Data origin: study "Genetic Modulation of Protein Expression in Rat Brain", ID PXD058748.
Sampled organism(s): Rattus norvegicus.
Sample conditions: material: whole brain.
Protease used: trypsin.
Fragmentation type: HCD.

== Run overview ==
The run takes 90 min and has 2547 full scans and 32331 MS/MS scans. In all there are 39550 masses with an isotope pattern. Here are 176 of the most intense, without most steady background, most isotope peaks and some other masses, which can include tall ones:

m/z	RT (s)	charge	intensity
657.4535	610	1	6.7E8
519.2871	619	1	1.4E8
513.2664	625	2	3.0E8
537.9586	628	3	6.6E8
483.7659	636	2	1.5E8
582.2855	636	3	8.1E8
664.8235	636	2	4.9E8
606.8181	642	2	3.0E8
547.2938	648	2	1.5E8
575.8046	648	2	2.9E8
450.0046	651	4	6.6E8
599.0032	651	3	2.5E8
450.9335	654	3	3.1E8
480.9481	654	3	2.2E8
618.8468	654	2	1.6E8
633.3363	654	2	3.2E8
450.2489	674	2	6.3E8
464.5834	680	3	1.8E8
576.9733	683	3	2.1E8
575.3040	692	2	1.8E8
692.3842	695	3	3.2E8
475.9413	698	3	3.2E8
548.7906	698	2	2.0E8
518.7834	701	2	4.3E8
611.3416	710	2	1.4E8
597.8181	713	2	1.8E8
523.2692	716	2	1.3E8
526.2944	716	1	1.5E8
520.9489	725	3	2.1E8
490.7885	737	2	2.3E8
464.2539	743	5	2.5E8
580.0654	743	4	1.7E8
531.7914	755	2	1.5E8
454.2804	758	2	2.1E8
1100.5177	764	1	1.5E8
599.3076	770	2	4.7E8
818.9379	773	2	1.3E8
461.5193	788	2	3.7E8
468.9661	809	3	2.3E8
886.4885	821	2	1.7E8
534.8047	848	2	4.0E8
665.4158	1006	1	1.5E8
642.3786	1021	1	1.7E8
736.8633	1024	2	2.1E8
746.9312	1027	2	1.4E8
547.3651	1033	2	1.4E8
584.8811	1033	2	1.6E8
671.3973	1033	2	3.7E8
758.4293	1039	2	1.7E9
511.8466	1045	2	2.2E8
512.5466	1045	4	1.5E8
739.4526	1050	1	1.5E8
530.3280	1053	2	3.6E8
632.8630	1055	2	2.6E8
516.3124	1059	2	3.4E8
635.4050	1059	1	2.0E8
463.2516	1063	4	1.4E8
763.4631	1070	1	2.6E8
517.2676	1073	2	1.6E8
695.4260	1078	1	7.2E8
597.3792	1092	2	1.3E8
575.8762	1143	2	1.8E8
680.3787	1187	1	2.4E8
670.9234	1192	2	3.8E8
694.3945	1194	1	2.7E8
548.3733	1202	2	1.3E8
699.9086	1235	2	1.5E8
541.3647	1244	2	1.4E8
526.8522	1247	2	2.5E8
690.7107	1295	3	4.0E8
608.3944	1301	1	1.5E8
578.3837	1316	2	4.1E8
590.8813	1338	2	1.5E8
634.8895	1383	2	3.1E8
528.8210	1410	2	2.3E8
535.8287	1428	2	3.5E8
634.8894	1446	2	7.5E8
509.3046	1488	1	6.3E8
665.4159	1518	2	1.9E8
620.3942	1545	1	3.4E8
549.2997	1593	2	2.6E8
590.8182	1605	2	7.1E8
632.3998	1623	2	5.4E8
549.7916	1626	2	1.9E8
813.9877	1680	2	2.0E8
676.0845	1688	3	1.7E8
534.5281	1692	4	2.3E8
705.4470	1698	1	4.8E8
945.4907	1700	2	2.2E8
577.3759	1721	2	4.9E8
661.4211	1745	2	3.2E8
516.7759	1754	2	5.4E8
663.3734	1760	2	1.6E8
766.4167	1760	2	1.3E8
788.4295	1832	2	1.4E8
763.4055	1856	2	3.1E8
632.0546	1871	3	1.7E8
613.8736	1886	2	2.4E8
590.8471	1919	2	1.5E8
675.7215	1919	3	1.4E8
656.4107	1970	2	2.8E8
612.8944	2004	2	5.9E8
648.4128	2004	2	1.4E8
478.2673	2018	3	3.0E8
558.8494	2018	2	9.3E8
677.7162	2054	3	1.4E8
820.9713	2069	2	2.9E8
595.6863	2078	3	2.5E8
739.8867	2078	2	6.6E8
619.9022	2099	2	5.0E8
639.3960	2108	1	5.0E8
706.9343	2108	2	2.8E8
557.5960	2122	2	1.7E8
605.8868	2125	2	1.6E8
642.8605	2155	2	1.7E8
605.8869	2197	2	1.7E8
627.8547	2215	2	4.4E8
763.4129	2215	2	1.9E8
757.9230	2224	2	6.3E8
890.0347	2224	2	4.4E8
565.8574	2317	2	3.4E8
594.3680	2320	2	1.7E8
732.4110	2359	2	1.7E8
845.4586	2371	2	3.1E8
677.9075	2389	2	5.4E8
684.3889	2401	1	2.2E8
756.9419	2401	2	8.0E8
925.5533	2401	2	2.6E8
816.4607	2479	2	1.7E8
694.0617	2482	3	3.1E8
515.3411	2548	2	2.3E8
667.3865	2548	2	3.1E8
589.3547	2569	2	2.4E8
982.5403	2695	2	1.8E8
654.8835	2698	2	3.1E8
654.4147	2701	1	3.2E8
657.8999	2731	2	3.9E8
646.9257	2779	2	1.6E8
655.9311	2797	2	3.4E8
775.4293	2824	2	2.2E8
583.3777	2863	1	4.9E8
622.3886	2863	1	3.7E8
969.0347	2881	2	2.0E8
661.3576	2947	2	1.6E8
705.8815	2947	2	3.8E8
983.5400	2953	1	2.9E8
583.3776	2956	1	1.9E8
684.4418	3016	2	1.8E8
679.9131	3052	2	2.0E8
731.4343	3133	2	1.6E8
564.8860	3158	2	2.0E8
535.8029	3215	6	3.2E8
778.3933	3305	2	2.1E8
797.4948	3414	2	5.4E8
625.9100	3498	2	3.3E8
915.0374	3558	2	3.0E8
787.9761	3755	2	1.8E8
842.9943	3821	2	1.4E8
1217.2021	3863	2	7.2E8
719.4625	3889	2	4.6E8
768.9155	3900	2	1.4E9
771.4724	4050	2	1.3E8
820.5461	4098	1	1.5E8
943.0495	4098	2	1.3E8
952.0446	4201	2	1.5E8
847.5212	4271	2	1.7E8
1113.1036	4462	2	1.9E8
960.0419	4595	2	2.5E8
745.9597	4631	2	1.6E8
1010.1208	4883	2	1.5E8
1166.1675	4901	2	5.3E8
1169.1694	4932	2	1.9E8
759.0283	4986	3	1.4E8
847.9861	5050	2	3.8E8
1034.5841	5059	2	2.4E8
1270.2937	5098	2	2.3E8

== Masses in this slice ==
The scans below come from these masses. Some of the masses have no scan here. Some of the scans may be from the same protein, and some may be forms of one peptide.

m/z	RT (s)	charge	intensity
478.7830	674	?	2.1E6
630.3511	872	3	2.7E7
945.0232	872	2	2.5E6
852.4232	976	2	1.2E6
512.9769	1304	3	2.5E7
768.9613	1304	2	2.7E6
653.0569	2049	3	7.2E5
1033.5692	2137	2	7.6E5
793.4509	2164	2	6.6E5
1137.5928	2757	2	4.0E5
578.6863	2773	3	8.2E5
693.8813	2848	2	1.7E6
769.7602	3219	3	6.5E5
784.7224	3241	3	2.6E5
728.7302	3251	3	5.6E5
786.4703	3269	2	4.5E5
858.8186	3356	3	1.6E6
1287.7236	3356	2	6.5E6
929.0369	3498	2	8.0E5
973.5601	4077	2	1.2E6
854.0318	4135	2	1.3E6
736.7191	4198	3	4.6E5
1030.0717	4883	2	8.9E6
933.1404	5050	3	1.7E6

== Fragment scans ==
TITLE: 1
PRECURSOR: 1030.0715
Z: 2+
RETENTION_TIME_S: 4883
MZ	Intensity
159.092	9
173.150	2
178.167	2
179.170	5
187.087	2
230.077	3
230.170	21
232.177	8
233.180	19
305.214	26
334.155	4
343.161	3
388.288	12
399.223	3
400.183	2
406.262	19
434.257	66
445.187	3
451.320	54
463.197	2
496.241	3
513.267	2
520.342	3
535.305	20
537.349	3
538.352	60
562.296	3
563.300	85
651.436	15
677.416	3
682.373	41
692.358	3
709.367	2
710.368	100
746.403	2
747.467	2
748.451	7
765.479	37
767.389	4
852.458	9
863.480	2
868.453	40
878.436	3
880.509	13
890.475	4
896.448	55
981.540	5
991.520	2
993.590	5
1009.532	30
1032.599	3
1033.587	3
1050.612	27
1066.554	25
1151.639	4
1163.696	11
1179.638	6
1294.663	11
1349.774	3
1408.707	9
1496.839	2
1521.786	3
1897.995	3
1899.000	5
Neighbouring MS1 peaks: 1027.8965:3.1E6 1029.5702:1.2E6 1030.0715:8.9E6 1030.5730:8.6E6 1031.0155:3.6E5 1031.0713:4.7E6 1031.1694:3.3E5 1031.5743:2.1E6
Matched peaks:
W immonium	159.092
DN internal	230.077
whole tag	305.214
FW internal	334.155
LDN internal	343.161
LGLD internal	399.223
GLDN internal	400.183
a1	406.262
b1	434.257
EFW-H2O internal	445.187
y1	451.320
EFW internal	463.197
y2-H2O	520.342
a2	535.305
y2	538.352
b2	563.300
y3	651.436
a3	682.373
b3-H2O	692.358
b3	710.368
y4-H2O	747.467
y4-NH3	748.451
y4	765.479
y5-NH3	863.480
a4	868.453
b4-H2O	878.436
y5	880.509
b4	896.448
a5	981.540
b5-H2O	991.520
y6	993.590
b5	1009.532
y7-H2O	1032.599
y7-NH3	1033.587
y7	1050.612
b6	1066.554
a7	1151.639
y8	1163.696
b7	1179.638
b8	1294.663
y9	1349.774
b9	1408.707
y10	1496.839
b10	1521.786
Leading candidate: (tmtpro)-EEFWLGLDNLSK(tmtpro) - almost certain

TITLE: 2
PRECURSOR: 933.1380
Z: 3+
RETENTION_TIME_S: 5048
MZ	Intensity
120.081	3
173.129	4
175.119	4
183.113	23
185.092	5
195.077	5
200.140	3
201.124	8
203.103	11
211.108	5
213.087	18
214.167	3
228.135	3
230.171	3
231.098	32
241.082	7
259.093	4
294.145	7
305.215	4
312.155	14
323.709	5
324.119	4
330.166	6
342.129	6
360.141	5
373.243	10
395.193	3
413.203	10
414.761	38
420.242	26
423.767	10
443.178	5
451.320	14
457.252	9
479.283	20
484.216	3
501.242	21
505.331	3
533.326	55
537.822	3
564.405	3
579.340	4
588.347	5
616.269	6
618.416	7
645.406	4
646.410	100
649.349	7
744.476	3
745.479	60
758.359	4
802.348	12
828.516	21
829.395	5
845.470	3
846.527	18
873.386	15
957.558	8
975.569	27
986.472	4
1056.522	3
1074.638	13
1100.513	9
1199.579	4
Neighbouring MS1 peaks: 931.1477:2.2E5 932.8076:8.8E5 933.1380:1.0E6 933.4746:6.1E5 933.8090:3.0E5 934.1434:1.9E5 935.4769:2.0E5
Matched peaks:
VT-CO internal	173.129
y1	175.119
VT-H2O internal	183.113
NL-CO internal	200.140
VT internal	201.124
TE-CO internal	203.103
TE-H2O internal	213.087
NL internal	228.135
TE internal	231.098
EE-H2O internal	241.082
EE internal	259.093
whole tag	305.215
VTE-H2O internal	312.155
VTE internal	330.166
TEE-H2O internal	342.129
TEE internal	360.141
b1	420.242
y4-CH4SO	501.242
a2	505.331
b2	533.326
y5-CH4SO	616.269
a3	618.416
b3	646.410
b4	745.479
y6-CH4SO	802.348
b5-H2O	828.516
b5	846.527
y7-CH4SO	873.386
b6-H2O	957.558
b6	975.569
y8-CH4SO	986.472
b7	1074.638
y9-CH4SO	1100.513
y10-CH4SO	1199.579
Leading candidate: (tmtpro)-DLIVTEVTEETVNLAWDNEM(ox)R - highly likely

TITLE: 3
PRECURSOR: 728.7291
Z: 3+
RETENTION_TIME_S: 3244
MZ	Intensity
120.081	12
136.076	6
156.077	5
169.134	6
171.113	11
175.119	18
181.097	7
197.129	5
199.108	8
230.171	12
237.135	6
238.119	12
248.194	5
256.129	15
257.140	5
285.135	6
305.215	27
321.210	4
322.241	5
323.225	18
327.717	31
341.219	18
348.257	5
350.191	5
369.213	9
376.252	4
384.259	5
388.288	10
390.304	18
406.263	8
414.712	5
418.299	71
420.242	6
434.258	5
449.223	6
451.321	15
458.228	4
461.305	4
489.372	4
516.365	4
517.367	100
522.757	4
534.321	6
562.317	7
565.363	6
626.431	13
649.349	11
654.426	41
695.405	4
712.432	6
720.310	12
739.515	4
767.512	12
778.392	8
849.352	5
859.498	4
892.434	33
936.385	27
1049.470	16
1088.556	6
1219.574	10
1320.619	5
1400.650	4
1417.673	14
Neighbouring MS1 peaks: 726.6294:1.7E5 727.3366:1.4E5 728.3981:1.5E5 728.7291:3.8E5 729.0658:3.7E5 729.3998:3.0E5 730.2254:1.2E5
Matched peaks:
GI internal	171.113
y1	175.119
PT-H2O internal	181.097
PT internal	199.108
VH internal	237.135
PTG-H2O internal	238.119
PTG internal	256.129
whole tag	305.215
b3 2+	327.717
LPTG internal	369.213
b4 2+	384.259
a1	390.304
b1	418.299
a2	489.372
b2	517.367
a3	626.431
b3	654.426
y5	720.310
a4	739.515
b4	767.512
y6	849.352
y7	936.385
y8	1049.470
y10	1219.574
y11	1320.619
y12-NH3	1400.650
y12	1417.673
Leading candidate: (tmtpro)-IVHLPTGIISEC(cam)QQER - almost certain

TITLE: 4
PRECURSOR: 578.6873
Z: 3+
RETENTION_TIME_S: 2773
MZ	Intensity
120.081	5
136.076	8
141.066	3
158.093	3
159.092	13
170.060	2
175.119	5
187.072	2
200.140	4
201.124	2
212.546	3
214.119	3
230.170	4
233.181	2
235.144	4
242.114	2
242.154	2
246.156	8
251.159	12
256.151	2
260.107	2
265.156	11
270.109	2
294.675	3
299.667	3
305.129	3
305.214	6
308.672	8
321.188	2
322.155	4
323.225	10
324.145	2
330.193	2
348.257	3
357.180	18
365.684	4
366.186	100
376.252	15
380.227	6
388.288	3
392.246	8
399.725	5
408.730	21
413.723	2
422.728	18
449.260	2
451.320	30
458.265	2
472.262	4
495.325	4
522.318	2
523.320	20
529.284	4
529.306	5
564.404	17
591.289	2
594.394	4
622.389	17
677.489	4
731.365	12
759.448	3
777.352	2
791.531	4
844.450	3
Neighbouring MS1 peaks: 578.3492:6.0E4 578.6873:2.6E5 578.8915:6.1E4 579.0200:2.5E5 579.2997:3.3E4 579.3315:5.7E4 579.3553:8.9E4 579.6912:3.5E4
Matched peaks:
VN internal	214.119
b2-H2O 2+	256.151
b2 2+	265.156
b3-H2O 2+	299.667
whole tag	305.214
b3 2+	308.672
b4-H2O 2+	357.180
b4 2+	366.186
b1	392.246
b5-H2O 2+	413.723
b5 2+	422.728
y1	451.320
b6 2+	472.262
b7 2+	529.284
b2	529.306
y2	564.404
y3	677.489
b4	731.365
y4	791.531
b5	844.450
Leading candidate: (tmtpro)-SHSDIVNLIK(tmtpro) - almost certain

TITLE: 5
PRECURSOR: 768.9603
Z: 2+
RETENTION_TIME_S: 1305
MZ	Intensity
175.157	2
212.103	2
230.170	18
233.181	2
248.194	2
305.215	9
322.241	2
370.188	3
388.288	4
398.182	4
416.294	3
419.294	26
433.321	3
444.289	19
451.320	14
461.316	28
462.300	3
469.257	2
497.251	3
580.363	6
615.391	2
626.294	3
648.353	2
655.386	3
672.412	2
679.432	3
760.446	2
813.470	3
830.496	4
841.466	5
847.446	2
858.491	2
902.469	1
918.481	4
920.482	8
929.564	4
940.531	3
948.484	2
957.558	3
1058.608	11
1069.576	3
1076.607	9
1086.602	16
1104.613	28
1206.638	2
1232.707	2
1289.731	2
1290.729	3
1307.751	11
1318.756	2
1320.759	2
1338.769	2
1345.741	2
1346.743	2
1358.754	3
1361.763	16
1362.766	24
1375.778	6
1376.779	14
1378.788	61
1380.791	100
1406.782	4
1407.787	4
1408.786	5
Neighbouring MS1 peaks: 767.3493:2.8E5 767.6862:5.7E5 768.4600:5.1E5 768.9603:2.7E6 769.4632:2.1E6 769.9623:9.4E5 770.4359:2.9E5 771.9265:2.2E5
Matched peaks:
PGG internal	212.103
whole tag	305.215
PGGW internal	398.182
a1	433.321
y1	451.320
b1	461.316
PGGWV internal	497.251
y2	580.363
b3	615.391
PGGWVE internal	626.294
b4-NH3	655.386
b4	672.412
y3	679.432
p-NH3 2+	760.446
a5	830.496
b5-NH3	841.466
b5	858.491
a6	929.564
b6-NH3	940.531
b6	957.558
a7	1058.608
b7-NH3	1069.576
y7	1076.607
b7	1086.602
Leading candidate: (tmtpro)-RPGGWVEK(tmtpro) - almost certain

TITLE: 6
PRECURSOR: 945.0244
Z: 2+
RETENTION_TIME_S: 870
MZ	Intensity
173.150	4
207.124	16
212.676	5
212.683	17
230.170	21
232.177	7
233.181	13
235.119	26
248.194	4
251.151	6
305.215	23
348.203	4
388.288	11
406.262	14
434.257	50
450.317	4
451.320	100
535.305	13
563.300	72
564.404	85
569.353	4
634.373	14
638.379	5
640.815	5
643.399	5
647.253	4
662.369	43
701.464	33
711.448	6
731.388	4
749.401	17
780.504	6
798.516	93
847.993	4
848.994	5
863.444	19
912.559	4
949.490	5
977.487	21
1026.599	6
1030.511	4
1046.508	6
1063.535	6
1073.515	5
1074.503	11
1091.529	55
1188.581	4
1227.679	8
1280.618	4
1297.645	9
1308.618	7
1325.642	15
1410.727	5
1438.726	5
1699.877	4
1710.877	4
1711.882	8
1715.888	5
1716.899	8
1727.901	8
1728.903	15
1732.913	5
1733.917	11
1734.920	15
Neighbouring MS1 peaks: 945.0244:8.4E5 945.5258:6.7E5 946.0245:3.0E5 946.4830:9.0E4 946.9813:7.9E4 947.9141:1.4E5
Matched peaks:
PH-CO internal	207.124
PH internal	235.119
HL internal	251.151
whole tag	305.215
PHL internal	348.203
a1	406.262
b1	434.257
y1	451.320
a2	535.305
b2	563.300
y2	564.404
a3	634.373
b3	662.369
y3	701.464
b4-H2O	731.388
b4	749.401
y4-H2O	780.504
y4	798.516
b5	863.444
y5	912.559
a6	949.490
b6	977.487
y6	1026.599
a7	1063.535
b7-H2O	1073.515
b7-NH3	1074.503
b7	1091.529
b8	1188.581
y8	1227.679
a9	1297.645
b9-NH3	1308.618
b9	1325.642
a10	1410.727
b10	1438.726
Leading candidate: (tmtpro)-EEVSNNNPHLK(tmtpro) - almost certain

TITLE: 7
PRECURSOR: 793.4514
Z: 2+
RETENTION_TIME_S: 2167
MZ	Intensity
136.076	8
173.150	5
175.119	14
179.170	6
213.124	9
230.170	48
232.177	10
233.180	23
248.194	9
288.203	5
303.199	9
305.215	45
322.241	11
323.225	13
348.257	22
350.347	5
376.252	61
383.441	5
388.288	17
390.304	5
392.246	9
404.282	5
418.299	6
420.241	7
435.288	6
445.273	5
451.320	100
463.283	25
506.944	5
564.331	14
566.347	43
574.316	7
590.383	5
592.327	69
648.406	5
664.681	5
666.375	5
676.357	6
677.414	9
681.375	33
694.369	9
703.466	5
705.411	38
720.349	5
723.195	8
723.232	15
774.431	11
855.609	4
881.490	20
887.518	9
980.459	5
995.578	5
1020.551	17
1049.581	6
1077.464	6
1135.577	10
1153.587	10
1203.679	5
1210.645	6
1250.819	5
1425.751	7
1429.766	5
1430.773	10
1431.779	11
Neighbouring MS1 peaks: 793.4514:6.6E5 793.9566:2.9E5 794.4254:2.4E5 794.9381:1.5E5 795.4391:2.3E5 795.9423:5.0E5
Matched peaks:
whole tag	305.215
a1	348.257
b1	376.252
a2	435.288
b2-H2O	445.273
y1	451.320
b2	463.283
a3	564.331
y2	566.347
b3-H2O	574.316
b3	592.327
a4	677.414
y3	681.375
b4	705.411
b5-H2O	774.431
y5	881.490
b6-H2O	887.518
b7	1020.551
b8	1135.577
y8	1210.645
Leading candidate: (tmtpro)-ASEISIDDK(tmtpro) - almost certain

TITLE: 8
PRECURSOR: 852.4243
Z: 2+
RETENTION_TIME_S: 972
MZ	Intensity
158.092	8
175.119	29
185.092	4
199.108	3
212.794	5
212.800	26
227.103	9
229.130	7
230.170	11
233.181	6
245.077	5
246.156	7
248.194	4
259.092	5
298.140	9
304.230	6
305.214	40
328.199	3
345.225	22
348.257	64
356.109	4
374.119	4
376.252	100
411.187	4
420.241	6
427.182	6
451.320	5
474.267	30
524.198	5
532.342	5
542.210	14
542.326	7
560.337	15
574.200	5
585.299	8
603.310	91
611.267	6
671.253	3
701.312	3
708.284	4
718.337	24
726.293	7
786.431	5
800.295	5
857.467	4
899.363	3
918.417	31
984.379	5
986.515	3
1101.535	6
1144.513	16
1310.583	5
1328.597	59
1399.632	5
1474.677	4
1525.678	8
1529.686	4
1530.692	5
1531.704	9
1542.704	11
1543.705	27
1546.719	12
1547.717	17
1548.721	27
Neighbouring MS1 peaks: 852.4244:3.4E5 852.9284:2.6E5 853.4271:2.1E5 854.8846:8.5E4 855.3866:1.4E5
Matched peaks:
y1-NH3	158.092
y1	175.119
PS internal	185.092
PE-CO internal	199.108
PE internal	227.103
y2-NH3	229.130
ED internal	245.077
y2	246.156
EE internal	259.092
PEA internal	298.140
whole tag	305.214
y3-NH3	328.199
y3	345.225
a1	348.257
EDE-H2O internal	356.109
EDE internal	374.119
b1	376.252
PSPE internal	411.187
PEAE internal	427.182
y4	474.267
a3	532.342
PEAED internal	542.210
b3-H2O	542.326
b3	560.337
y5-H2O	585.299
y5	603.310
PSPEAE internal	611.267
PEAEDE internal	671.253
y6-NH3	701.312
y6	718.337
b5	786.431
b6	857.467
y8	918.417
b7	986.515
b8	1101.535
y10	1144.513
y12-H2O	1310.583
y12	1328.597
Leading candidate: (tmtpro)-APSPEAEDEEVAR - almost certain

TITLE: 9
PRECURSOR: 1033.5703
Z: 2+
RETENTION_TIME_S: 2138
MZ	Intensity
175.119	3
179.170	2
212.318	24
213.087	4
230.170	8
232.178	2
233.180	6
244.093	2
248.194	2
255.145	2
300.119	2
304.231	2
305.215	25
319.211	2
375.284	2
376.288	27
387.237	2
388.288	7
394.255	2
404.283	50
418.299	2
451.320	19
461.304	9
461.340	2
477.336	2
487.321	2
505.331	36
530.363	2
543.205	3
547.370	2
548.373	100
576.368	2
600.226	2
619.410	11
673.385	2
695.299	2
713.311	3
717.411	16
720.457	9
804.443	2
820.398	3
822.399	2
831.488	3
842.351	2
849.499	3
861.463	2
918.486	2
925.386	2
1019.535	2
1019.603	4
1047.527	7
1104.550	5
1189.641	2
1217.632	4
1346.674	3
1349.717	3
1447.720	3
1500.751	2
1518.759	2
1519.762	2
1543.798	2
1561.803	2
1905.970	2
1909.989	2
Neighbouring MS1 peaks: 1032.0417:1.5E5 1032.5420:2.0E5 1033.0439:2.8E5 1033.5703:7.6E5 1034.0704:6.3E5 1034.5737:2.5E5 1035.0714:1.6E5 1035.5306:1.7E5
Matched peaks:
PD internal	213.087
GGE internal	244.093
PDS internal	300.119
whole tag	305.215
a1	376.288
b1	404.283
y1	451.320
a2	477.336
b2-H2O	487.321
b2	505.331
y2-H2O	530.363
PDSGGE internal	543.205
y2	548.373
y3	619.410
b4	717.411
y4	720.457
b5	804.443
y5-H2O	831.488
y5	849.499
b6	861.463
b7	918.486
a8	1019.535
y7	1019.603
b8	1047.527
b9	1104.550
a10	1189.641
b10	1217.632
b11	1346.674
y11	1349.717
b12	1447.720
b13-H2O	1500.751
b13	1518.759
b13 isotope	1519.762
y13-H2O	1543.798
y13	1561.803
Leading candidate: (tmtpro)-VTPDSGGEGLETAPK(tmtpro) - almost certain

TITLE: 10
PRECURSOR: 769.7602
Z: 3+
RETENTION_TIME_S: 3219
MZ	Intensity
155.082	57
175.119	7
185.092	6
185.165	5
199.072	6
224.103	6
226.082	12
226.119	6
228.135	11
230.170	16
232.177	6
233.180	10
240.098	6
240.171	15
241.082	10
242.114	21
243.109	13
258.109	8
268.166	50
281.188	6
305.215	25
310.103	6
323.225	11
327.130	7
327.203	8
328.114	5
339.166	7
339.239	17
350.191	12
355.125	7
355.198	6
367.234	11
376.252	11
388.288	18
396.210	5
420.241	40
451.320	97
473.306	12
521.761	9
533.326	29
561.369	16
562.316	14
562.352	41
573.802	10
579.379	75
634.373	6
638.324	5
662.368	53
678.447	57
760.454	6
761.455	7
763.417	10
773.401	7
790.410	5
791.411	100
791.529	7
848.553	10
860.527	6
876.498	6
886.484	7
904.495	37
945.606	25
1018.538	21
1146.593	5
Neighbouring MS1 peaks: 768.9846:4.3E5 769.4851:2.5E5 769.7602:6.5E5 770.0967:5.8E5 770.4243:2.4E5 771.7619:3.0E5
Matched peaks:
PG internal	155.082
SP internal	185.092
SPG-H2O internal	224.103
LN internal	228.135
QE-H2O internal	240.098
SPG internal	242.114
NQ internal	243.109
QE internal	258.109
PGL internal	268.166
whole tag	305.215
SPGL internal	355.198
PGLV internal	367.234
b1	420.241
y1	451.320
y6 2+	473.306
b2	533.326
y2-H2O	561.369
y2-NH3	562.352
y2	579.379
a3	634.373
b3	662.368
y3	678.447
a4	763.417
b4-H2O	773.401
b4	791.411
y4	791.529
y5	848.553
a5	876.498
b5-H2O	886.484
b5	904.495
y6	945.606
b6	1018.538
b7	1146.593
Leading candidate: (tmtpro)-DLEELNQESPGLVQK(tmtpro) - almost certain

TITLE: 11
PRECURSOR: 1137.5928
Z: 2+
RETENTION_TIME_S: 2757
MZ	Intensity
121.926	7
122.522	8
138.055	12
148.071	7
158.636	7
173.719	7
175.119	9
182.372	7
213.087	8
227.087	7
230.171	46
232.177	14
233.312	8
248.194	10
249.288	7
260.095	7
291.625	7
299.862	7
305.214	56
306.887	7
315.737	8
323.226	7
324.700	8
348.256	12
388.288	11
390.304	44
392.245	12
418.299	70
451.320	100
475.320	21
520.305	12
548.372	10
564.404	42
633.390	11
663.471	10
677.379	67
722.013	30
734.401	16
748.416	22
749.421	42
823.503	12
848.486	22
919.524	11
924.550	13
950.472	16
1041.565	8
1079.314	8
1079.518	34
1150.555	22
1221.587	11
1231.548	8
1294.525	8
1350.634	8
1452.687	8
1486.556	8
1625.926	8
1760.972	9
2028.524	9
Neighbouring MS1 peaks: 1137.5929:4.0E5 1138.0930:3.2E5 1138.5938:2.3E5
Matched peaks:
whole tag	305.214
a1	390.304
b1	418.299
y1	451.320
b2	475.320
y2	564.404
y3	663.471
b4	677.379
b5	734.401
y4	823.503
y5	924.550
b7	950.472
b8	1079.518
b9	1150.555
b10	1221.587
b11	1350.634
Leading candidate: (tmtpro)-IGSDGSEEAAETC(cam)VLK(tmtpro) - almost certain

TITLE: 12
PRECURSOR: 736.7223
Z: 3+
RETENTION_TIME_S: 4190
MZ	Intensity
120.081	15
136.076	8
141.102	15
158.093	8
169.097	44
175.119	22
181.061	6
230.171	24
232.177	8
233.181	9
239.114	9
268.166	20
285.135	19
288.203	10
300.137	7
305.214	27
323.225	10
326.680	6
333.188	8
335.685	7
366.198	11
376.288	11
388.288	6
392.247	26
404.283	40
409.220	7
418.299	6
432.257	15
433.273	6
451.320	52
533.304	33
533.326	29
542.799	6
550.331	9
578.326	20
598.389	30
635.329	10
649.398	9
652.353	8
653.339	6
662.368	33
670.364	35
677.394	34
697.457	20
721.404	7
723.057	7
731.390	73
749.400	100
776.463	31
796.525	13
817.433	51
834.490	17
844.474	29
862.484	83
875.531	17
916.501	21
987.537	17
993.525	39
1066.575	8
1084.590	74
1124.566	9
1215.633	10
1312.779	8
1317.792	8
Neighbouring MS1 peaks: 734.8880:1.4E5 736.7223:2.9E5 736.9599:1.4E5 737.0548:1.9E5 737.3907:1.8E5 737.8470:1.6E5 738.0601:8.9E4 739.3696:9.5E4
Matched peaks:
F immonium	120.081
PA-CO internal	141.102
y1-NH3	158.093
PA internal	169.097
y1	175.119
HT internal	239.114
PAV internal	268.166
FH internal	285.135
MPA internal	300.137
whole tag	305.214
y6-H2O 2+	326.680
y3	333.188
y6 2+	335.685
a1	376.288
b1	404.283
y7 2+	409.220
y4	432.257
y5	533.304
b2	533.326
y10 2+	542.799
y6-H2O	652.353
y6-NH3	653.339
b3	662.368
y6	670.364
a4	721.404
b4-H2O	731.390
b4	749.400
y7	817.433
a5	834.490
b5-H2O	844.474
b5	862.484
y8	916.501
y9	987.537
b6	993.525
y10-H2O	1066.575
y10	1084.590
b7	1124.566
y11	1215.633
Leading candidate: (tmtpro)-VEESLMMPAVFHTVASR - almost certain

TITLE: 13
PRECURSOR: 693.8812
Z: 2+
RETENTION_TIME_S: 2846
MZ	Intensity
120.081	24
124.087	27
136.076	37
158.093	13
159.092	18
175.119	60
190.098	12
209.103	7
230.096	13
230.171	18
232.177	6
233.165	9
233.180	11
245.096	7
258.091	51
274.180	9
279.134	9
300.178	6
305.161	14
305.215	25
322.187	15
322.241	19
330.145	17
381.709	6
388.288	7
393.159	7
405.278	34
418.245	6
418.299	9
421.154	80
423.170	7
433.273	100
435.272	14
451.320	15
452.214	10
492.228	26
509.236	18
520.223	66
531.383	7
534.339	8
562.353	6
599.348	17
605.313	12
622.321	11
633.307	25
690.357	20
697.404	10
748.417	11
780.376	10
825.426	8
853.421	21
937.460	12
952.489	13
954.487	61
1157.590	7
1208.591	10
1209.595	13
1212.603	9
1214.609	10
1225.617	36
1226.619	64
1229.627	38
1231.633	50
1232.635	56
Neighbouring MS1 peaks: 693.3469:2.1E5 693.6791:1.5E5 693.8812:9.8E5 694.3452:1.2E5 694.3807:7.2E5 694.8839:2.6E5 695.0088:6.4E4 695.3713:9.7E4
Matched peaks:
F immonium	120.081
Y immonium	136.076
y1-NH3	158.093
y1	175.119
y2-NH3	305.161
whole tag	305.215
y2	322.187
a1	405.278
y3-NH3	418.245
PC(cam)Y internal	421.154
C(cam)YV internal	423.170
b1	433.273
y3	435.272
PC(cam)YV internal	520.223
y4	534.339
PC(cam)YVL internal	633.307
b3	690.357
y5	697.404
PC(cam)YVLF internal	780.376
a4	825.426
b4	853.421
y7-NH3	937.460
b5	952.489
y7	954.487
Leading candidate: (tmtpro)-QPC(cam)YVLFR - almost certain

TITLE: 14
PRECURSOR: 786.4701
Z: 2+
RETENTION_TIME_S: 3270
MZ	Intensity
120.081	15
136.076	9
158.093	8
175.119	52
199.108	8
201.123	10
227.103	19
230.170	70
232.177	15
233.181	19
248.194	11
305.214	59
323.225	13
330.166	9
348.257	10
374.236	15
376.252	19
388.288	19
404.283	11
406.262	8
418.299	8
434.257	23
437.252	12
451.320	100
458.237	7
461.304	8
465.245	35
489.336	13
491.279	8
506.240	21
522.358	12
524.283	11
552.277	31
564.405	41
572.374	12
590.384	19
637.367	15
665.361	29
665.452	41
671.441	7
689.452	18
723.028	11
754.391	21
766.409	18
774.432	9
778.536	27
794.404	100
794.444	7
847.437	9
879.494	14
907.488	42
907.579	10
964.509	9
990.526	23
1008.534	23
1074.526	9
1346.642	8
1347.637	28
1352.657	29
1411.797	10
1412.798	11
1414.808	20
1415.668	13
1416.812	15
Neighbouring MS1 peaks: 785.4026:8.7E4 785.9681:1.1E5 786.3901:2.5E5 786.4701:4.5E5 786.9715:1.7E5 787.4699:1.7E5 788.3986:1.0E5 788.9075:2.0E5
Matched peaks:
SL internal	201.123
whole tag	305.214
SLE internal	330.166
a1	437.252
y1	451.320
b1	465.245
a2	524.283
b2	552.277
y2	564.405
a3	637.367
b3	665.361
y3	665.452
a4	766.409
y4	778.536
b4	794.404
a5	879.494
b5	907.488
y5	907.579
b6-H2O	990.526
b6	1008.534
Leading candidate: (tmtpro)-C(cam)SLEITLK(tmtpro) - almost certain

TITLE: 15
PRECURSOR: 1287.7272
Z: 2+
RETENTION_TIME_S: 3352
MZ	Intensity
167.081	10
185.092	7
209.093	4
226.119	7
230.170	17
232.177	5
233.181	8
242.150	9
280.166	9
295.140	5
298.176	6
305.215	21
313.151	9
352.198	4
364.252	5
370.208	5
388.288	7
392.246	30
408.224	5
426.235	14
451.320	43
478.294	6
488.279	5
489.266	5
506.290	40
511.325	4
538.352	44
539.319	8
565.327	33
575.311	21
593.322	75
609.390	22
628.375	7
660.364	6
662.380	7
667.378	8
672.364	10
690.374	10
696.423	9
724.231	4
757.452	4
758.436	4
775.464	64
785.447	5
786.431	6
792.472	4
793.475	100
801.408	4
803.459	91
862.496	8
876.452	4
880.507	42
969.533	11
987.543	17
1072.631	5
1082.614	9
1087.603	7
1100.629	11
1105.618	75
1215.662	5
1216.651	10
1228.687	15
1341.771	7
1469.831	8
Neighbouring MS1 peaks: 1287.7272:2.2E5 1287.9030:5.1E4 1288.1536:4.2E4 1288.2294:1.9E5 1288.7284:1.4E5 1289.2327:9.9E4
Matched peaks:
SP-H2O internal	167.081
SP internal	185.092
QP internal	226.119
IQ internal	242.150
SPL-H2O internal	280.166
PQS-H2O internal	295.140
SPL internal	298.176
whole tag	305.215
PQS internal	313.151
a1	364.252
QLQ internal	370.208
b1	392.246
PSIQ internal	426.235
y1	451.320
a2	478.294
b2-H2O	488.279
b2-NH3	489.266
b2	506.290
y2	538.352
PSIQL internal	539.319
a3	565.327
b3-H2O	575.311
b3	593.322
y3	609.390
a4	662.380
PSIQLQ internal	667.378
b4-H2O	672.364
b4	690.374
y4	696.423
y5-H2O	775.464
b5-H2O	785.447
b5-NH3	786.431
y5	793.475
b5	803.459
y6-H2O	862.496
y6	880.507
b7-H2O	969.533
b7	987.543
a8	1072.631
b8-H2O	1082.614
y8-H2O	1087.603
b8	1100.629
y8	1105.618
y9-H2O	1215.662
y9-NH3	1216.651
b9	1228.687
b10	1341.771
b11	1469.831
Leading candidate: (tmtpro)-SNSPLPSIQLQPQSPSASK(tmtpro) - almost certain

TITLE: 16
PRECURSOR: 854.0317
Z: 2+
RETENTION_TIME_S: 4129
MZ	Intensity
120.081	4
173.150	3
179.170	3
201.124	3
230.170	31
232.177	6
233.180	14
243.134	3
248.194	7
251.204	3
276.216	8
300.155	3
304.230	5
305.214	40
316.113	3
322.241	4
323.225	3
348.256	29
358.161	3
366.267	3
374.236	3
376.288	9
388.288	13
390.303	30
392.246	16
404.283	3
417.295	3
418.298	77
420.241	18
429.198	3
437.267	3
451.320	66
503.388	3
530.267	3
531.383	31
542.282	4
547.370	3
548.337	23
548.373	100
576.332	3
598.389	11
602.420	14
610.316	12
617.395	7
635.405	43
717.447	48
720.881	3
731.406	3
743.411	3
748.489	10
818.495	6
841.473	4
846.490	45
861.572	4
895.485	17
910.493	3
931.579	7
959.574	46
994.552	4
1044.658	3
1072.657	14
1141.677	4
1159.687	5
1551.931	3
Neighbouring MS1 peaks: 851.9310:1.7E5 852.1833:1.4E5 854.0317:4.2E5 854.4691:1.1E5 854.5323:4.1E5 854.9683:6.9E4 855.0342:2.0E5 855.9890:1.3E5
Matched peaks:
IS internal	201.124
EL internal	243.134
LAD internal	300.155
whole tag	305.214
ADE internal	316.113
DEL internal	358.161
a1	390.303
b1	418.298
LADE internal	429.198
y1	451.320
a2	503.388
b2	531.383
y2	548.373
b3	602.420
y3-H2O	617.395
y3	635.405
b4	717.447
y4	748.489
a5	818.495
b5	846.490
y5	861.572
a6	931.579
b6	959.574
a7	1044.658
b7	1072.657
b8-H2O	1141.677
b8	1159.687
Leading candidate: (tmtpro)-LLADELISPK(tmtpro) - almost certain

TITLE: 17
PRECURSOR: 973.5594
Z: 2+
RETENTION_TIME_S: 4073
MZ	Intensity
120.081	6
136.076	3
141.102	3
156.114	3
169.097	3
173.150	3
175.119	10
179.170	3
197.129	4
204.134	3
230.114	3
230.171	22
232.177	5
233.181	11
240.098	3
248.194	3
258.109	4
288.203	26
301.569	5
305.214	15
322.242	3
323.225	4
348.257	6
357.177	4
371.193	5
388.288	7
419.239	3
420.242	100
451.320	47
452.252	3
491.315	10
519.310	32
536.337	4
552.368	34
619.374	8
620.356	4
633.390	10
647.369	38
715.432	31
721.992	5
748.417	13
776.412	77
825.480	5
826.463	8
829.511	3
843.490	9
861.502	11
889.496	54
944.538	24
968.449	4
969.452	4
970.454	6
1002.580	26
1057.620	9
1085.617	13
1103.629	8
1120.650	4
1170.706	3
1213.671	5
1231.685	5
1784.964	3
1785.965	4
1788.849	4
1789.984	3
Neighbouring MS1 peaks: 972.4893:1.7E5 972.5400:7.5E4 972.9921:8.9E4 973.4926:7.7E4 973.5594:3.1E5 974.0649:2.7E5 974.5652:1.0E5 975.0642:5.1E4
Matched peaks:
Y immonium	136.076
TQ internal	230.114
QE-H2O internal	240.098
QE internal	258.109
whole tag	305.214
VQE internal	357.177
QEL internal	371.193
b1	420.242
y1	451.320
a2	491.315
b2	519.310
y2	552.368
a3	619.374
b3	647.369
y3	715.432
a4	748.417
b4	776.412
y4-H2O	825.480
y4-NH3	826.463
y4	843.490
a5	861.502
b5	889.496
y5	944.538
b6	1002.580
y6	1057.620
b7-H2O	1085.617
b7	1103.629
y7	1170.706
b8-H2O	1213.671
b8	1231.685
Leading candidate: (tmtpro)-DVQELLTQYTK(tmtpro) - almost certain

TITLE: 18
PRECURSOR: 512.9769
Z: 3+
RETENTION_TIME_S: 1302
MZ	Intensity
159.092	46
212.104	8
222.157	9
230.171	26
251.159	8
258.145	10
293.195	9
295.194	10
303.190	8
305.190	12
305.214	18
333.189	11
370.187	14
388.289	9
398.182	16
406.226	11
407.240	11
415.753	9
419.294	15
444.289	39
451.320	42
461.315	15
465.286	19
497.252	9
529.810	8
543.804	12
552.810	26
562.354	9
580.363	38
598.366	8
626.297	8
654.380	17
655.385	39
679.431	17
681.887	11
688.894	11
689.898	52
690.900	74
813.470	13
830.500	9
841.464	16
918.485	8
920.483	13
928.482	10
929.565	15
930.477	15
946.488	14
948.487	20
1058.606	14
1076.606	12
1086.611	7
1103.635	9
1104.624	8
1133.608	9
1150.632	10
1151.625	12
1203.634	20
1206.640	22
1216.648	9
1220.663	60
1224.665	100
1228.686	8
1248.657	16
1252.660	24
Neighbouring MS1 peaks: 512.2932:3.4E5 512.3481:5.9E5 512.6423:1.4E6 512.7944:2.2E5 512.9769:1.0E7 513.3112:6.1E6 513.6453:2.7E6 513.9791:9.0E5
Same neutral mass as scan 5, at another charge and at about the same time. Recurring here: scan 5's b1, b7, y1, y2, y3 and y7.
Matched peaks:
W immonium	159.092
PGG internal	212.104
whole tag	305.214
PGGW internal	398.182
y1	451.320
b1	461.315
PGGWV internal	497.252
b7 2+	543.804
y2-H2O	562.354
y2	580.363
b3-NH3	598.366
PGGWVE internal	626.297
b4-NH3	655.385
y3	679.431
b5-NH3	841.464
a7	1058.606
y7	1076.606
b7	1086.611
Leading candidate: (tmtpro)-RPGGWVEK(tmtpro) - highly likely

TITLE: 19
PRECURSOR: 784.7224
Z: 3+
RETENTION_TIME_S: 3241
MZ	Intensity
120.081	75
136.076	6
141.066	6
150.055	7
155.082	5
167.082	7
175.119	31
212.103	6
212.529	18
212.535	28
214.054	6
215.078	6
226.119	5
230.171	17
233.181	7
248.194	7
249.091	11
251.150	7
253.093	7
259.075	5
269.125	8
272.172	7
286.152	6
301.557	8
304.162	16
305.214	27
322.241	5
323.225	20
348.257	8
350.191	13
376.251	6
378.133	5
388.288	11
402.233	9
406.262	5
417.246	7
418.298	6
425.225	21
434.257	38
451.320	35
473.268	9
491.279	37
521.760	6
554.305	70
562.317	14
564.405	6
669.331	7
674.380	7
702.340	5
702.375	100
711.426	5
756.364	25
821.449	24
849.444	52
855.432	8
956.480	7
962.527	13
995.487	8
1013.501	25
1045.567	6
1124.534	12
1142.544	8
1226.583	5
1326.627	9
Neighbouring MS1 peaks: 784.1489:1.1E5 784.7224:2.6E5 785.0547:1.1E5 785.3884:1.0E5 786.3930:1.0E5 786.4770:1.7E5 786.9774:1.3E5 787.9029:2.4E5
Matched peaks:
F immonium	120.081
GP internal	155.082
y1	175.119
PN internal	212.103
TM(ox) internal	249.091
HI internal	251.150
DH internal	253.093
GPN internal	269.125
y2-H2O	286.152
y2	304.162
whole tag	305.214
TM(ox)E internal	378.133
a1	406.262
y3	417.246
b1	434.257
b2-H2O	473.268
b2	491.279
y4	554.305
y5	669.331
a4	674.380
b4	702.375
y6	756.364
a5	821.449
b5	849.444
y7	855.432
y8	956.480
b6	962.527
y9-H2O	995.487
y9	1013.501
b7-H2O	1045.567
y10-H2O	1124.534
y10	1142.544
y12-CH4SO	1326.627
Leading candidate: (tmtpro)-EGPNFITM(ox)EGTVSDHIER - almost certain

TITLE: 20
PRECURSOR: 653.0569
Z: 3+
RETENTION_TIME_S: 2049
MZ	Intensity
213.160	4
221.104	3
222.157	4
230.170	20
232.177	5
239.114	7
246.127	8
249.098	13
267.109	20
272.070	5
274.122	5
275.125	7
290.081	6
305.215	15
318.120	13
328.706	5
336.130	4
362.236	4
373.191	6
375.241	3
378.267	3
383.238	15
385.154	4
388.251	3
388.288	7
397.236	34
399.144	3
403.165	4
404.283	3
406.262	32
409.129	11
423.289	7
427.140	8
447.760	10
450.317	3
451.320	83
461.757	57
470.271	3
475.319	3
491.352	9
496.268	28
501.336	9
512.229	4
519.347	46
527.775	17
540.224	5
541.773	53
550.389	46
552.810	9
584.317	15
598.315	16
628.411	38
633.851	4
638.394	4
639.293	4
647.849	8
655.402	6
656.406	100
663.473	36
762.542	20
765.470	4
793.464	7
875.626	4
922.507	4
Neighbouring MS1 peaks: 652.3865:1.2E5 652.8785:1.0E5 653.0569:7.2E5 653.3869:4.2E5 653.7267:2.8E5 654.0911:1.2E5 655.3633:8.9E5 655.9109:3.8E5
Matched peaks:
IV internal	213.160
HE-CO internal	239.114
C(cam)I-CO internal	246.127
HE-H2O internal	249.098
HE internal	267.109
EC(cam)-H2O internal	272.070
C(cam)I internal	274.122
HH internal	275.125
EC(cam) internal	290.081
whole tag	305.215
b3 2+	328.706
C(cam)IV internal	373.191
a1	378.267
EC(cam)I-H2O internal	385.154
b4 2+	397.236
EC(cam)I internal	403.165
b1	406.262
HEC(cam)-H2O internal	409.129
HEC(cam) internal	427.140
y1	451.320
b5 2+	461.757
a2	491.352
b2-H2O	501.336
b2	519.347
HEC(cam)I internal	540.224
b6 2+	541.773
y2	550.389
b7 2+	598.315
a3	628.411
b3-H2O	638.394
b8 2+	647.849
b3	656.406
y3	663.473
y4	762.542
a4	765.470
b4	793.464
y5	875.626
b5	922.507
Leading candidate: (tmtpro)-TLHHEC(cam)IVLVK(tmtpro) - almost certain

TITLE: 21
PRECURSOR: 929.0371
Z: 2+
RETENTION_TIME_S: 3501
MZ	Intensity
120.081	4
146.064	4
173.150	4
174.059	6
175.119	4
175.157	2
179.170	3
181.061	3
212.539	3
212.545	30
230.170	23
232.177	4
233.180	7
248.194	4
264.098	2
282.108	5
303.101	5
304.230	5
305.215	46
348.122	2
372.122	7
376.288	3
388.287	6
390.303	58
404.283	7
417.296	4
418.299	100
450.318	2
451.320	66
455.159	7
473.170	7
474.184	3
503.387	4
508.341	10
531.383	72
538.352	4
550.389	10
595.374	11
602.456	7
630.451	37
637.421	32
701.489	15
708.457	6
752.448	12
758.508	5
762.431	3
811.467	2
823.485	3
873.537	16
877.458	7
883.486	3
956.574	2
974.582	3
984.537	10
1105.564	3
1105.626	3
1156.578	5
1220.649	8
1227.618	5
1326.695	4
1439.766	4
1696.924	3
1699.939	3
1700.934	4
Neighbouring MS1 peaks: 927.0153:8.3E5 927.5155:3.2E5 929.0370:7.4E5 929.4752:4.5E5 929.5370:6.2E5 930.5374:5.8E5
Matched peaks:
whole tag	305.215
DTM internal	348.122
a1	390.303
b1	418.299
y1	451.320
a2	503.387
b2	531.383
y2	550.389
a3	602.456
b3	630.451
y3	637.421
b4	701.489
y4	752.448
b5	758.508
b6	873.537
y5	883.486
b7-H2O	956.574
b7	974.582
y6	984.537
b8	1105.626
y8	1156.578
b9	1220.649
y9	1227.618
y10	1326.695
y11	1439.766
Leading candidate: (tmtpro)-ILVAGDTMDSVK(tmtpro) - almost certain

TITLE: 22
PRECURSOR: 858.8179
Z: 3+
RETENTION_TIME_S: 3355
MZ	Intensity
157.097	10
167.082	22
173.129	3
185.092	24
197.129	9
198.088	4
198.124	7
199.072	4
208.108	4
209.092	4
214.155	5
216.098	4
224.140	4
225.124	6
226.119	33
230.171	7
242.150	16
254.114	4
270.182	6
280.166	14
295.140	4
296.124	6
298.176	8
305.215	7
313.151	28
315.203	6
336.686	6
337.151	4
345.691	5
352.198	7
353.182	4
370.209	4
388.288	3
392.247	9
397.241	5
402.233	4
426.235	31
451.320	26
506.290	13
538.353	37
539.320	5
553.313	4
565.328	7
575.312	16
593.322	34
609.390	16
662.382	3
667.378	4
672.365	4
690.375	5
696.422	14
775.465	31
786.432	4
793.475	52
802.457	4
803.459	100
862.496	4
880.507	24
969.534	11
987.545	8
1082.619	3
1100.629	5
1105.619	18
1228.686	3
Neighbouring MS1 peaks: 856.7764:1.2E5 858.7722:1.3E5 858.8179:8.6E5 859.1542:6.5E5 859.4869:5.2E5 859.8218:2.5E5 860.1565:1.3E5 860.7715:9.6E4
Same neutral mass as scan 15, at another charge and at about the same time. The peaks in common include that scan's b9, y1, y2, y3, y4, y5, y6 and y8.
Matched peaks:
SP-CO internal	157.097
SP-H2O internal	167.082
SP internal	185.092
QS-H2O internal	198.088
QP-CO internal	198.124
IQ-CO internal	214.155
QS internal	216.098
QP internal	226.119
IQ internal	242.150
SPL-H2O internal	280.166
PQS-H2O internal	295.140
SPL internal	298.176
whole tag	305.215
PQS internal	313.151
QLQ internal	370.209
b1	392.247
y5 2+	397.241
PSIQ internal	426.235
y1	451.320
b2	506.290
y2	538.353
PSIQL internal	539.320
y8 2+	553.313
a3	565.328
b3-H2O	575.312
b3	593.322
y3	609.390
a4	662.382
PSIQLQ internal	667.378
b4-H2O	672.365
b4	690.375
y4	696.422
y5-H2O	775.465
b5-NH3	786.432
y5	793.475
b5	803.459
y6-H2O	862.496
y6	880.507
b7-H2O	969.534
b7	987.545
b8-H2O	1082.619
b8	1100.629
y8	1105.619
b9	1228.686
Leading candidate: (tmtpro)-SNSPLPSIQLQPQSPSASK(tmtpro) - almost certain

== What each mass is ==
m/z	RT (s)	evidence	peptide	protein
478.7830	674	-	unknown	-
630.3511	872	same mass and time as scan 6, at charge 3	(tmtpro)-EEVSNNNPHLK(tmtpro)	Grpel1
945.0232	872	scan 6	(tmtpro)-EEVSNNNPHLK(tmtpro)	Grpel1
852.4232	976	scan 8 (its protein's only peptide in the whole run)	(tmtpro)-APSPEAEDEEVAR	Rdh13 (rests on one peptide)
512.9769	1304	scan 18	(tmtpro)-RPGGWVEK(tmtpro)	Atp1a1
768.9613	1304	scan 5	(tmtpro)-RPGGWVEK(tmtpro)	Atp1a1
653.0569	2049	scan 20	(tmtpro)-TLHHEC(cam)IVLVK(tmtpro)	Nudt5
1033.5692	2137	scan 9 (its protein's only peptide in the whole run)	(tmtpro)-VTPDSGGEGLETAPK(tmtpro)	Bod1l1 (rests on one peptide)
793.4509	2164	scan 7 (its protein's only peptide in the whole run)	(tmtpro)-ASEISIDDK(tmtpro)	Ftsj3 (rests on one peptide)
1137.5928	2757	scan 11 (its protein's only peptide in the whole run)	(tmtpro)-IGSDGSEEAAETC(cam)VLK(tmtpro)	Pex1 (rests on one peptide)
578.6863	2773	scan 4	(tmtpro)-SHSDIVNLIK(tmtpro)	Magi1
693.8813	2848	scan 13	(tmtpro)-QPC(cam)YVLFR	Twf1
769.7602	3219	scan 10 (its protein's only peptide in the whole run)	(tmtpro)-DLEELNQESPGLVQK(tmtpro)	Plekho2 (rests on one peptide)
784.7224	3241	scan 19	(tmtpro)-EGPNFITM(ox)EGTVSDHIER	Phkb
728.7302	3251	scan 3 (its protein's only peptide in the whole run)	(tmtpro)-IVHLPTGIISEC(cam)QQER	Mtrf1l (rests on one peptide)
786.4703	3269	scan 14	(tmtpro)-C(cam)SLEITLK(tmtpro)	Rb1cc1
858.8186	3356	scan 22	(tmtpro)-SNSPLPSIQLQPQSPSASK(tmtpro)	Pcdh1
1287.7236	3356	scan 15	(tmtpro)-SNSPLPSIQLQPQSPSASK(tmtpro)	Pcdh1
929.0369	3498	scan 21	(tmtpro)-ILVAGDTMDSVK(tmtpro)	Ap2a2
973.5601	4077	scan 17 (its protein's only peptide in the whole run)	(tmtpro)-DVQELLTQYTK(tmtpro)	Srp54 (rests on one peptide)
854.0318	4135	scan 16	(tmtpro)-LLADELISPK(tmtpro)	Phkb
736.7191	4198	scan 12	(tmtpro)-VEESLMMPAVFHTVASR	Rb1cc1
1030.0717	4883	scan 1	(tmtpro)-EEFWLGLDNLSK(tmtpro)	Tnc
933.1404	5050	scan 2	(tmtpro)-DLIVTEVTEETVNLAWDNEM(ox)R	Tnc

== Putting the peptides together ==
- Scans 1 and 2: 2 peptides of Tenascin (Tnc, A0A8I6ARC1). These scans cover residues 628-648 and 2053-2064 of its 2202 residues.
- Scans 12 and 14: 2 peptides of RB1-inducible coiled-coil protein 1 (Rb1cc1, D3ZHK4). These scans cover residues 102-118 and 852-859 of its 1588 residues.
- Scans 16 and 19: 2 peptides of Phosphorylase b kinase regulatory subunit (Phkb, A0A8I5Y5Q0). These scans cover residues 453-462 and 751-768 of its 1093 residues.